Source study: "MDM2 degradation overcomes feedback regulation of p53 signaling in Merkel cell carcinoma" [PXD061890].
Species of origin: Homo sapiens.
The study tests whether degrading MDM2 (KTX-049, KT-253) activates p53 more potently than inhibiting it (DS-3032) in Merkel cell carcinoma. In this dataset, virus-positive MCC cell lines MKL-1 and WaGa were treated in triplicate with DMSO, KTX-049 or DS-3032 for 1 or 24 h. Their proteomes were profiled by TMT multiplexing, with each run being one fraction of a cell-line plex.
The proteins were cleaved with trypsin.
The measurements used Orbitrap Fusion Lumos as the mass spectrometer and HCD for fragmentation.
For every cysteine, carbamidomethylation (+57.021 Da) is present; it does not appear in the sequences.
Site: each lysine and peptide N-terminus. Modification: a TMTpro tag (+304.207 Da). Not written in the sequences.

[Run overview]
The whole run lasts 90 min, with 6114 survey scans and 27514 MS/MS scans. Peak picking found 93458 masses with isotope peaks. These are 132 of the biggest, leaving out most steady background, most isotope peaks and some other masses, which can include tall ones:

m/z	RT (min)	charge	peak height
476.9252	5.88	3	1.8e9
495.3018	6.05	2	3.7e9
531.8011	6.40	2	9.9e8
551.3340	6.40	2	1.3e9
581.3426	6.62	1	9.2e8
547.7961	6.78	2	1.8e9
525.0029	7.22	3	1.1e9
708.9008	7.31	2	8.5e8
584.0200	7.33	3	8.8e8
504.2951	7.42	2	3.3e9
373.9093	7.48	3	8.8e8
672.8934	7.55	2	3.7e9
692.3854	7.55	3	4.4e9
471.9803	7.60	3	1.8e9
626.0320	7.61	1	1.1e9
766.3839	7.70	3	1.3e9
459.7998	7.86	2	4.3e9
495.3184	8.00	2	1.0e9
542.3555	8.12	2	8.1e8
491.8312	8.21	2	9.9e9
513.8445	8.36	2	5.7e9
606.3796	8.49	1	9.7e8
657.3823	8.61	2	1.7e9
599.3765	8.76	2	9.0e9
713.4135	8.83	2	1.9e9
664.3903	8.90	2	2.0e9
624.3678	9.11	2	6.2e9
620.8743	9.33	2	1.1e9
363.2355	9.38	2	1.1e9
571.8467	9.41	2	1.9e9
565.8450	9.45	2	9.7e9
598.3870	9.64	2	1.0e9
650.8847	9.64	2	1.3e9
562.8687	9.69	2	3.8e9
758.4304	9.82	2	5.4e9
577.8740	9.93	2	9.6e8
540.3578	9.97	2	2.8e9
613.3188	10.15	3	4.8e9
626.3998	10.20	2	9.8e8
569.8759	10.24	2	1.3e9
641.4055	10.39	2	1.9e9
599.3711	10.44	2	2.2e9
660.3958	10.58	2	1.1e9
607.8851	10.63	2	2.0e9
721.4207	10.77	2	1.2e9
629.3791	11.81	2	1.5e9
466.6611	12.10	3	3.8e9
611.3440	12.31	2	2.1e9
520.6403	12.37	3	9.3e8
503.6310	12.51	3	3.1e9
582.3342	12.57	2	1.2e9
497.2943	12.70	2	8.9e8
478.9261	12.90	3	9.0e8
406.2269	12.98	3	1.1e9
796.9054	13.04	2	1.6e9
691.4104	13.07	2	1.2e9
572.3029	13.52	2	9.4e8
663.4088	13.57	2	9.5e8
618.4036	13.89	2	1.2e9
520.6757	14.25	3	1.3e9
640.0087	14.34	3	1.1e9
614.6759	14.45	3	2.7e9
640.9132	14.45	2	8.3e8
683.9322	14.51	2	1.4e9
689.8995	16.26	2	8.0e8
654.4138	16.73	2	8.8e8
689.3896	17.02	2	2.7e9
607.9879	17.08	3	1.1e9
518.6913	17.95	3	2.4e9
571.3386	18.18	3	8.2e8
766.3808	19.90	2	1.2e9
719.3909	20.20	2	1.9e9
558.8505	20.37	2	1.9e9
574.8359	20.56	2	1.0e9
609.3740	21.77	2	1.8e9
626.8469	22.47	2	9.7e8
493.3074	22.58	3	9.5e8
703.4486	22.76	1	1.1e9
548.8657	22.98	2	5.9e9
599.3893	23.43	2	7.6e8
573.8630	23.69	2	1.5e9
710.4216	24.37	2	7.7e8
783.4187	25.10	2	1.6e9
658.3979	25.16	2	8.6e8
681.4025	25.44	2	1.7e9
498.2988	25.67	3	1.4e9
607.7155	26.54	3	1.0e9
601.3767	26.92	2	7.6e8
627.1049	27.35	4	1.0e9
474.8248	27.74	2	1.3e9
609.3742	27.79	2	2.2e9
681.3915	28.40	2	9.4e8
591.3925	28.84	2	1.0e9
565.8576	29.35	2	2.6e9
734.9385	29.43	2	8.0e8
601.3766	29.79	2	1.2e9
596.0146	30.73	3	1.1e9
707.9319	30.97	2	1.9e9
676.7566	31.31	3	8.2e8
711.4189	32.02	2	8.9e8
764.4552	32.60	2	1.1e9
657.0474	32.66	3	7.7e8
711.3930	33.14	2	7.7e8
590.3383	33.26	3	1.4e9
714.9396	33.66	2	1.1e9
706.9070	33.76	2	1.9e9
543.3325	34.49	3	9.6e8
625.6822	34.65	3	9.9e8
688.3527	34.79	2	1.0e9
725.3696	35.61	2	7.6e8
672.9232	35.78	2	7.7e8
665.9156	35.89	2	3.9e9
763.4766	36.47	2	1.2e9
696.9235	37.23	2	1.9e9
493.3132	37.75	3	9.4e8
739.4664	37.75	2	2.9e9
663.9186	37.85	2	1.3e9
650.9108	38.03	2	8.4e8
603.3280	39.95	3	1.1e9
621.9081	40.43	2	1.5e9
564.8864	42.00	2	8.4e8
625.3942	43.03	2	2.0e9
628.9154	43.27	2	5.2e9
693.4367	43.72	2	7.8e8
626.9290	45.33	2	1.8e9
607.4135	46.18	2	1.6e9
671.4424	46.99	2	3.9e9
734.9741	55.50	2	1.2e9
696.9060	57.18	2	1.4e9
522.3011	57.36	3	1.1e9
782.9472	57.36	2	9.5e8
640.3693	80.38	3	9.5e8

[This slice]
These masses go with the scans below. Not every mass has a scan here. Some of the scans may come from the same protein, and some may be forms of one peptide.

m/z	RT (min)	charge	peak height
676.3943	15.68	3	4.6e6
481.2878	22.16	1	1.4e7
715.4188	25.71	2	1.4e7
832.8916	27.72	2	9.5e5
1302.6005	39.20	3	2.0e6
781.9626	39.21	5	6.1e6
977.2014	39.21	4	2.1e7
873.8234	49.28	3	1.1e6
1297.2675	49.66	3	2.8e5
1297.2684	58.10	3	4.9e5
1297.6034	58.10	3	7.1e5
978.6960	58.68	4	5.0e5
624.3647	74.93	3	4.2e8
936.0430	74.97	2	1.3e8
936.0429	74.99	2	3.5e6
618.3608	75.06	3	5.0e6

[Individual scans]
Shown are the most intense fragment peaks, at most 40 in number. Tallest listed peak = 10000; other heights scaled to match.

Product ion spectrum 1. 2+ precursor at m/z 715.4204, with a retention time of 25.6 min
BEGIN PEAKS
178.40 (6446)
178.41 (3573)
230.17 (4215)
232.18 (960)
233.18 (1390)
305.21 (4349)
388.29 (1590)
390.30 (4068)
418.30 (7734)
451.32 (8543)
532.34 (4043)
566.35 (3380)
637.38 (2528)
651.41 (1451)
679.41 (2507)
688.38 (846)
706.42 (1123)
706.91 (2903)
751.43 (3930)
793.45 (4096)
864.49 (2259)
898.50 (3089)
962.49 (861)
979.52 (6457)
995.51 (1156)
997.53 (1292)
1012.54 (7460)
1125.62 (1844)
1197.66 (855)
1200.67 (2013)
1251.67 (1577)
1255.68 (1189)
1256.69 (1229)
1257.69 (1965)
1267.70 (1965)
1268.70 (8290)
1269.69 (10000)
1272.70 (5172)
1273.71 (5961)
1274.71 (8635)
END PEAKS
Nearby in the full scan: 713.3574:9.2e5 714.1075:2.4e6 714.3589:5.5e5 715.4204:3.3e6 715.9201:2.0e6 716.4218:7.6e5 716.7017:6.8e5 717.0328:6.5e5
Explained peaks: 305.21 (tag ion), 390.30 (a1), 418.30 (b1), 451.32 (y1), 532.34 (b2), 566.35 (y2), 637.38 (y3), 651.41 (a3), 679.41 (b3), 706.42 (parent-H2O++), 706.91 (parent-NH3++), 751.43 (y4), 793.45 (b4), 864.49 (b5), 898.50 (y5), 962.49 (b6-NH3), 979.52 (b6), 995.51 (y6-NH3), 1012.54 (y6)
Peptide candidates:
1) INFNADK: secure, 99%
From: Deoxynucleotidyltransferase terminal-interacting protein 2 (DNTTIP2, Q5QJE6)

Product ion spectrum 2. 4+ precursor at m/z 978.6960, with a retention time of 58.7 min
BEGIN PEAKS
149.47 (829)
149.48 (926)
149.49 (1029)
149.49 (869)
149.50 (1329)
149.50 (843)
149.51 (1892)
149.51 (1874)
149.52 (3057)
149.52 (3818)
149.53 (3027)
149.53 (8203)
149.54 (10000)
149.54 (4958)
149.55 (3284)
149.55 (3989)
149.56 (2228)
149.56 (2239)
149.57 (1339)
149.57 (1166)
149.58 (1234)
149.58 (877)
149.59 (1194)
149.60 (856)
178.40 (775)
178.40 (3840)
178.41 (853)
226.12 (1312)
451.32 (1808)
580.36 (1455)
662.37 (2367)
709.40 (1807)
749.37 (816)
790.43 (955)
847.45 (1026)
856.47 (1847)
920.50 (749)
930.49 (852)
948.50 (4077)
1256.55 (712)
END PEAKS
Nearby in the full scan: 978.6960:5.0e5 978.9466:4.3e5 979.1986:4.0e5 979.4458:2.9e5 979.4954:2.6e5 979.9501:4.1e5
Explained peaks: 451.32 (y1), 580.36 (y2), 662.37 (b3), 709.40 (y3), 790.43 (b4), 847.45 (b5), 856.47 (y4), 920.50 (a6), 930.49 (b6-H2O), 948.50 (b6)
Peptide candidates:
1) ELDQGTPQYM(ox)ENMEQVFEQCQQFEEK, carrying a sodium ion in place of a proton (+21.982 Da) at an undetermined site: outside chance, 20%
2) ELDQGTPQYMENM(ox)EQVFEQCQQFEEK and a sodium ion in place of a proton (+21.982 Da), position not fixed by the fragments: outside chance, 20%
From: Protein kinase C and casein kinase substrate in neurons protein 2 (PACSIN2, Q9UNF0), if the peptide is right

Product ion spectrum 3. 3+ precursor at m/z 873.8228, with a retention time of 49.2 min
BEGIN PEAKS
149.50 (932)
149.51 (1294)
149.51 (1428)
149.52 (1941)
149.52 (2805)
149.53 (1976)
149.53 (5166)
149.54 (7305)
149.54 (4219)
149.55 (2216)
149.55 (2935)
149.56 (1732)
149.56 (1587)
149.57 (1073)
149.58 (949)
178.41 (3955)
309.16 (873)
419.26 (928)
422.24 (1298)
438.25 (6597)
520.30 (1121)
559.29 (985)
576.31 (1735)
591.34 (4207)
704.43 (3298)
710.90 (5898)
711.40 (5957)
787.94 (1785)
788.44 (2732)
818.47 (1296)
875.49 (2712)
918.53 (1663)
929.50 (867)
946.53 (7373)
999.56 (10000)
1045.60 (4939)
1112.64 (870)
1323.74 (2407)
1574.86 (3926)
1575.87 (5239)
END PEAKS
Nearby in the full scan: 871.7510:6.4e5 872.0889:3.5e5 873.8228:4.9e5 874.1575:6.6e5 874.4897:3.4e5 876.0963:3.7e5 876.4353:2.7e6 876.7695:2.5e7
Explained peaks: 309.16 (int. PPN), 419.26 (b1), 422.24 (int. PPNL), 520.30 (b2), 576.31 (int. PGPPNL), 591.34 (b3), 704.43 (b4), 710.90 (y13++), 711.40 (y13++ M+1), 787.94 (y15++), 788.44 (y15++ M+1), 818.47 (b5), 875.49 (b6), 918.53 (a7), 929.50 (b7-NH3), 946.53 (b7), 999.56 (y9), 1045.60 (b8), 1112.64 (y10), 1323.74 (y12), 1574.86 (y15), 1575.87 (y15 M+1)
Peptide candidates:
1) NTALNGAVPGPPNLPGQTTIQVR: secure, 99%
From: RNA-binding protein MEX3B (MEX3B, Q6ZN04)

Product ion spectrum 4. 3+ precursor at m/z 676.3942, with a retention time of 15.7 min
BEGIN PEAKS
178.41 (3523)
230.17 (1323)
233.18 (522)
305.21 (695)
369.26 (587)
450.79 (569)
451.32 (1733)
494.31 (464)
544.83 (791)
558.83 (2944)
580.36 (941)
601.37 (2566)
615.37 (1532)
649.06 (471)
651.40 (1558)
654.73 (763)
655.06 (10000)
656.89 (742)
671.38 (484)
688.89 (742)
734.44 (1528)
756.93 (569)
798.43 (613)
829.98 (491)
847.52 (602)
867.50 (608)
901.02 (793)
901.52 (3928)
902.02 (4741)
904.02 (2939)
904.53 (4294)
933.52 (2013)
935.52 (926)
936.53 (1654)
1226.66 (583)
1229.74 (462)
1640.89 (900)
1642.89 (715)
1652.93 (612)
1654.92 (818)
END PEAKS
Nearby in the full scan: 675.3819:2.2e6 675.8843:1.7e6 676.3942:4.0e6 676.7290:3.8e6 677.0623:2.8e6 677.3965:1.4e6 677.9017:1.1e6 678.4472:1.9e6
Explained peaks: 305.21 (tag ion), 369.26 (b1++), 450.79 (b2++), 451.32 (y1), 494.31 (b3++), 558.83 (b4++), 580.36 (y2), 615.37 (b5++), 651.40 (y3), 655.06 (parent-CH4SO+++), 688.89 (b6++), 734.44 (y4-CH4SO), 798.43 (y4), 847.52 (y5-CH4SO), 1226.66 (y8-CH4SO), 1229.74 (b5)
Peptide candidates:
1) KYSEIM(ox)AEK: secure, 99%
From: Deoxynucleotidyltransferase terminal-interacting protein 2 (DNTTIP2, Q5QJE6)

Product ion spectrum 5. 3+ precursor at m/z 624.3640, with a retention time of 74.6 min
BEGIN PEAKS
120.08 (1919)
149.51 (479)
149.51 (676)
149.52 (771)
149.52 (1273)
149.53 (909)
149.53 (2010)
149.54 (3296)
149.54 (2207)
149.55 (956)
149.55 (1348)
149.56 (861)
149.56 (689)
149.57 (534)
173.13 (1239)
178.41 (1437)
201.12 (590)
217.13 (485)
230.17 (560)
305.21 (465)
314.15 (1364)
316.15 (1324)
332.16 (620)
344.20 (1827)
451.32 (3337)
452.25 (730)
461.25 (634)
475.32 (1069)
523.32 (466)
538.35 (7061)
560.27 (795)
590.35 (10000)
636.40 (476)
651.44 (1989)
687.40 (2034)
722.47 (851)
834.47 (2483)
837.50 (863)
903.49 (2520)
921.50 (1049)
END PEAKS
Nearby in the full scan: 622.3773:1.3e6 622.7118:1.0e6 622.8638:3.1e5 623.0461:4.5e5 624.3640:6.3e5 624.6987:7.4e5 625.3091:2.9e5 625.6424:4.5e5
Explained peaks: 120.08 (Imm-F), 173.13 (int. SL-CO), 201.12 (int. SL), 305.21 (tag ion), 314.15 (int. PFS-H2O), 316.15 (int. SLD), 332.16 (int. PFS), 451.32 (y1), 475.32 (b2), 538.35 (y2), 560.27 (int. PFSLD), 590.35 (b3), 651.44 (y3), 687.40 (b4), 722.47 (y4), 834.47 (b5), 837.50 (y5), 903.49 (b6-H2O), 921.50 (b6)
Peptide candidates:
1) GIDPFSLDALSK: secure, 99%
From: T-complex protein 1 subunit zeta (CCT6A, P40227)

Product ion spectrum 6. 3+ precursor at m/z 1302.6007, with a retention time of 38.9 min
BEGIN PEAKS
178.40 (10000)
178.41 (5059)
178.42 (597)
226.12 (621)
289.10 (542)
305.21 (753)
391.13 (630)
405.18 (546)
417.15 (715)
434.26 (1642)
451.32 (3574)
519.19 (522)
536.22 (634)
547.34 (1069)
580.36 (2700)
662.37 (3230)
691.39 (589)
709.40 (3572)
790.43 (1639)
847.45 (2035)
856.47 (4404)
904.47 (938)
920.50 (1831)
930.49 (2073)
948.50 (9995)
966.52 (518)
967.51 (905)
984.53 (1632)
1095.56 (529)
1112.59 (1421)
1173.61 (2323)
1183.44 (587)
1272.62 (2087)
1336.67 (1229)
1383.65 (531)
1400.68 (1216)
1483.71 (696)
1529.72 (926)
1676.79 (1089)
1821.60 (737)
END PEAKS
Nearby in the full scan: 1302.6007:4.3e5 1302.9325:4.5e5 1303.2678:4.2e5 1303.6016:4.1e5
Explained peaks: 226.12 (int. PQ), 289.10 (int. QC), 305.21 (tag ion), 391.13 (int. M(ox)EN), 405.18 (int. FEQ), 417.15 (int. QCQ), 434.26 (b1), 451.32 (y1), 519.19 (int. NM(ox)EQ), 536.22 (int. PQYM(ox)), 547.34 (b2), 580.36 (y2), 662.37 (b3), 691.39 (y3-H2O), 709.40 (y3), 790.43 (b4), 847.45 (b5), 856.47 (y4), 920.50 (a6), 930.49 (b6-H2O), 948.50 (b6), 966.52 (y5-H2O), 967.51 (y5-NH3), 984.53 (y5), 1095.56 (y6-NH3), 1112.59 (y6), 1173.61 (b8), 1272.62 (y7), 1336.67 (b9), 1383.65 (y8-NH3), 1400.68 (y8), 1483.71 (b10), 1529.72 (y9), 1676.79 (y10)
Peptide candidates:
1) ELDQGTPQYM(ox)ENM(ox)EQVFEQCQQFEEK: secure, 99%
From: Protein kinase C and casein kinase substrate in neurons protein 2 (PACSIN2, Q9UNF0)

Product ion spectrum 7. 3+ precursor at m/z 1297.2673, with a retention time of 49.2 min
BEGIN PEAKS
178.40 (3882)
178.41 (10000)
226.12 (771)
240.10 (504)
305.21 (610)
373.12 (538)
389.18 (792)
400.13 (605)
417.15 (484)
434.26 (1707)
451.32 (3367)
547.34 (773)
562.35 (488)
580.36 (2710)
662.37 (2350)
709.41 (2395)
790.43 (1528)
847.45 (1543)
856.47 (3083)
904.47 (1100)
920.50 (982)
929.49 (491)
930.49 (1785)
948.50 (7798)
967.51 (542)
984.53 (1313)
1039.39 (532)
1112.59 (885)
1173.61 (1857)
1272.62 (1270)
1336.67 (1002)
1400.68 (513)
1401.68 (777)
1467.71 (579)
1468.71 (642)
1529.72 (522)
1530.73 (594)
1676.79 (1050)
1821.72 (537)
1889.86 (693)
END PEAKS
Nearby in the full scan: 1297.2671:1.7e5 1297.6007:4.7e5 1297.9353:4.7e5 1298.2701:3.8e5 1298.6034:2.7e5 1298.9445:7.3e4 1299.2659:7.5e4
Against scan 6, the neutral mass is about 16.00 Da lighter. Shared peaks include that scan's y3, y4, y5, y6, y7, y8, y9 and y10. Shifted by that mass: scan 6's b10 to 1467.71.
Explained peaks: 226.12 (int. PQ), 305.21 (tag ion), 389.18 (int. PQY), 417.15 (int. QCQ), 434.26 (b1), 451.32 (y1), 547.34 (b2), 562.35 (y2-H2O), 580.36 (y2), 662.37 (b3), 709.41 (y3), 790.43 (b4), 847.45 (b5), 856.47 (y4), 920.50 (a6), 930.49 (b6-H2O), 948.50 (b6), 967.51 (y5-NH3), 984.53 (y5), 1112.59 (y6), 1173.61 (b8), 1272.62 (y7), 1336.67 (b9), 1400.68 (y8), 1401.68 (y8 M+1), 1467.71 (b10), 1468.71 (b10 M+1), 1529.72 (y9), 1530.73 (y9 M+1), 1676.79 (y10)
Peptide candidates:
1) ELDQGTPQYMENM(ox)EQVFEQCQQFEEK: probable, 90%
2) ELDQGTPQYM(ox)ENMEQVFEQCQQFEEK: outside chance, 10%
From: Protein kinase C and casein kinase substrate in neurons protein 2 (PACSIN2, Q9UNF0)

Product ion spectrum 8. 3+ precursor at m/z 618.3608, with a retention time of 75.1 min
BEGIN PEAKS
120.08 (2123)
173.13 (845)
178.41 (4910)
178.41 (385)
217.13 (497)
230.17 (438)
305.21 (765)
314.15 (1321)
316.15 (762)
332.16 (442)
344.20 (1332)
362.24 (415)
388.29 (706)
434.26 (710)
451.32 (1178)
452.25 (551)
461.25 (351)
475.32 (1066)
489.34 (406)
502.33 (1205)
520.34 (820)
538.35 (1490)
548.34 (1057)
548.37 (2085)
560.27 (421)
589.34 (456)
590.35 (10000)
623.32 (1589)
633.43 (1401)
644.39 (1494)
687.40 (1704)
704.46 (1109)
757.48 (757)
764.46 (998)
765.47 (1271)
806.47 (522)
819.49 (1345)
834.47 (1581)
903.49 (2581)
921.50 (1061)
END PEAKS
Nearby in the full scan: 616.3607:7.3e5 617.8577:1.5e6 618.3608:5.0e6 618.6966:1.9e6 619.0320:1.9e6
Against scan 5, this peptide measures about 18.01 Da lighter. Recurring here: scan 5's b2, b3, b4, b5, b6 and y1. Moved by the same mass: scan 5's y2 to 520.34, y3 to 633.43, y4 to 704.46, y5 to 819.49.
Explained peaks: 120.08 (Imm-F), 305.21 (tag ion), 314.15 (int. PFS-H2O), 316.15 (int. SLD), 332.16 (int. PFS), 362.24 (b1), 451.32 (y1), 475.32 (b2), 502.33 (y2-H2O), 520.34 (y2), 560.27 (int. PFSLD), 590.35 (b3), 633.43 (y3), 687.40 (b4), 704.46 (y4), 806.47 (a5), 819.49 (y5), 834.47 (b5), 903.49 (b6-H2O), 921.50 (b6)
Peptide candidates:
1) GIDPFSLDALS(-h2o)K: favoured, 80%
From: T-complex protein 1 subunit zeta (CCT6A, P40227), if the peptide is right

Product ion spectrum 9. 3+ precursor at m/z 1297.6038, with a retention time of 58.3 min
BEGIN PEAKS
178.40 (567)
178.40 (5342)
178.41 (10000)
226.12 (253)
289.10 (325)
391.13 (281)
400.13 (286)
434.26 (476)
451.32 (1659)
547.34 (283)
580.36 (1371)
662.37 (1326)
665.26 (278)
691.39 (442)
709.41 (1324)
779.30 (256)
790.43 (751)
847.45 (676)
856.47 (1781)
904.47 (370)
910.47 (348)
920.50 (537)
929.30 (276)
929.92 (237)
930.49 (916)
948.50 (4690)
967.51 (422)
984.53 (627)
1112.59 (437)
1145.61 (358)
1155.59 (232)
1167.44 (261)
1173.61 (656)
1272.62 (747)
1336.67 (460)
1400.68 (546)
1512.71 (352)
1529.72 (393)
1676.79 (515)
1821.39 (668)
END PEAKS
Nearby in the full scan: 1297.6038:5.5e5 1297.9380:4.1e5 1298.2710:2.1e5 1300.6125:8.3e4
Explained peaks: 226.12 (int. PQ), 289.10 (int. QC), 391.13 (int. ENM(ox)), 434.26 (b1), 451.32 (y1), 547.34 (b2), 580.36 (y2), 662.37 (b3), 691.39 (y3-H2O), 709.41 (y3), 790.43 (b4), 847.45 (b5), 856.47 (y4), 920.50 (a6), 930.49 (b6-H2O), 948.50 (b6), 967.51 (y5-NH3), 984.53 (y5), 1112.59 (y6), 1145.61 (a8), 1155.59 (b8-H2O), 1173.61 (b8), 1272.62 (y7), 1336.67 (b9), 1400.68 (y8), 1529.72 (y9), 1676.79 (y10)
Peptide candidates:
1) ELDQGTPQYMENM(ox)EQVFEQCQQFEEK at M+1: uncertain, 50%
2) ELDQGTPQYM(ox)ENMEQVFEQCQQFEEK at M+1: uncertain, 45%
From: Protein kinase C and casein kinase substrate in neurons protein 2 (PACSIN2, Q9UNF0)

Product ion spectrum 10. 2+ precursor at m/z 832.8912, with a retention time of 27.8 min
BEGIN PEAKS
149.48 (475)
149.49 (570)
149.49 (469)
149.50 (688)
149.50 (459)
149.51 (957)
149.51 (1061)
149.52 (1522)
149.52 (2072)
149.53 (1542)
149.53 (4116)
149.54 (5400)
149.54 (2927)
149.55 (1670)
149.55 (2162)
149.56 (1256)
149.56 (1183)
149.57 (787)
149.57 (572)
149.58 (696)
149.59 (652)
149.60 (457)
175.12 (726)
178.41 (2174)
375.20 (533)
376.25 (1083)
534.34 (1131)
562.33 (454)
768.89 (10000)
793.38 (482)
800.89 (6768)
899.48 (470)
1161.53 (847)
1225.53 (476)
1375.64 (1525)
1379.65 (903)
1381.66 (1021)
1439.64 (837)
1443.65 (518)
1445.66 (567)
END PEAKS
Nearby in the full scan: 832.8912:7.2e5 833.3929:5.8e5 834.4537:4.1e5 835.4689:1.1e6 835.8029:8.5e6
Explained peaks: 175.12 (y1), 375.20 (y3), 376.25 (b1), 534.34 (a2), 562.33 (b2), 800.89 (parent-CH4SO++), 1161.53 (b7), 1225.53 (y10-CH4SO)
Peptide candidates:
1) AWM(ox)AFM(ox)SEAER: probable, 90%
From: Protein kinase C and casein kinase substrate in neurons protein 2 (PACSIN2, Q9UNF0)

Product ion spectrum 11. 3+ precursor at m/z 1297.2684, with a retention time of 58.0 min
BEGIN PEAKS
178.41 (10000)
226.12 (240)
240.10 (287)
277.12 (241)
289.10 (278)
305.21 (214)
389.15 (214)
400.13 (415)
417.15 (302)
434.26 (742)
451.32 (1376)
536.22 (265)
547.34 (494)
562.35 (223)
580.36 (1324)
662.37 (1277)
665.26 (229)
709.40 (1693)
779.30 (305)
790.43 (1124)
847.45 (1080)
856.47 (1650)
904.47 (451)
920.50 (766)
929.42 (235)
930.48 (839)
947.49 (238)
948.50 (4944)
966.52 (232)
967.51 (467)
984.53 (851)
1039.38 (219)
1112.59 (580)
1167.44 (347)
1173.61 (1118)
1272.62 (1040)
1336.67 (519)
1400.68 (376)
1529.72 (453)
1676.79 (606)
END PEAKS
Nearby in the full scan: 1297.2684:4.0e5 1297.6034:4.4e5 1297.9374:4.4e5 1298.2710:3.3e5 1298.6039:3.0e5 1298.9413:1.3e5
Same precursor as scan 7, but 9 min later. Shared peaks include that scan's y3, y4, y5, y6, y7, y8, y9 and y10.
Explained peaks: 226.12 (int. PQ), 277.12 (int. FE), 289.10 (int. QC), 305.21 (tag ion), 417.15 (int. QCQ), 434.26 (b1), 451.32 (y1), 547.34 (b2), 562.35 (y2-H2O), 580.36 (y2), 662.37 (b3), 709.40 (y3), 790.43 (b4), 847.45 (b5), 856.47 (y4), 920.50 (a6), 930.48 (b6-H2O), 948.50 (b6), 966.52 (y5-H2O), 967.51 (y5-NH3), 984.53 (y5), 1112.59 (y6), 1173.61 (b8), 1272.62 (y7), 1336.67 (b9), 1400.68 (y8), 1529.72 (y9), 1676.79 (y10)
Peptide candidates:
1) ELDQGTPQYMENM(ox)EQVFEQCQQFEEK: uncertain, 55%
2) ELDQGTPQYM(ox)ENMEQVFEQCQQFEEK: uncertain, 40%
From: Protein kinase C and casein kinase substrate in neurons protein 2 (PACSIN2, Q9UNF0)

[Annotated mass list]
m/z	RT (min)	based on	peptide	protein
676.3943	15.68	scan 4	KYSEIM(ox)AEK	DNTTIP2
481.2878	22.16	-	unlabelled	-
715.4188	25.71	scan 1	INFNADK	DNTTIP2
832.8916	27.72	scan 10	AWM(ox)AFM(ox)SEAER	PACSIN2
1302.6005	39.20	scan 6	ELDQGTPQYM(ox)ENM(ox)EQVFEQCQQFEEK	PACSIN2
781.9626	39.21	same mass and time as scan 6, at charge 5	ELDQGTPQYM(ox)ENM(ox)EQVFEQCQQFEEK	PACSIN2
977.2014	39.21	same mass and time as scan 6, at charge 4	ELDQGTPQYM(ox)ENM(ox)EQVFEQCQQFEEK	PACSIN2
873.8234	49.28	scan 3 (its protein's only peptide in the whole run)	NTALNGAVPGPPNLPGQTTIQVR	MEX3B (rests on one peptide)
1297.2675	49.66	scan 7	ELDQGTPQYMENM(ox)EQVFEQCQQFEEK (site uncertain)	PACSIN2
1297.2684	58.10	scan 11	ELDQGTPQYMENM(ox)EQVFEQCQQFEEK (site uncertain)	PACSIN2
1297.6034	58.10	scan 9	ELDQGTPQYMENM(ox)EQVFEQCQQFEEK at M+1 (site uncertain)	PACSIN2
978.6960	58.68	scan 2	ELDQGTPQYM(ox)ENMEQVFEQCQQFEEK with a sodium ion in place of a proton (+21.982 Da); the site is not settled (only a guess)	PACSIN2, if the peptide is right
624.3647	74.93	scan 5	GIDPFSLDALSK	CCT6A
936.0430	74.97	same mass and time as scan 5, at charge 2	GIDPFSLDALSK	CCT6A
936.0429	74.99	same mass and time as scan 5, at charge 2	GIDPFSLDALSK	CCT6A
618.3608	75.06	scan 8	GIDPFSLDALS(-h2o)K (uncertain)	CCT6A, if the peptide is right

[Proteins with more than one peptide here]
- Scans 1 and 4: 2 peptides of Deoxynucleotidyltransferase terminal-interacting protein 2 (DNTTIP2, Q5QJE6). These scans cover residues 578-584 and 731-739 of its 756 residues.
- Scans 6, 7, 9, 10 and 11: 2 peptides of Protein kinase C and casein kinase substrate in neurons protein 2 (PACSIN2, Q9UNF0). These scans cover residues 82-92 and 214-239 of its 486 residues. Scan 2 may belong here too.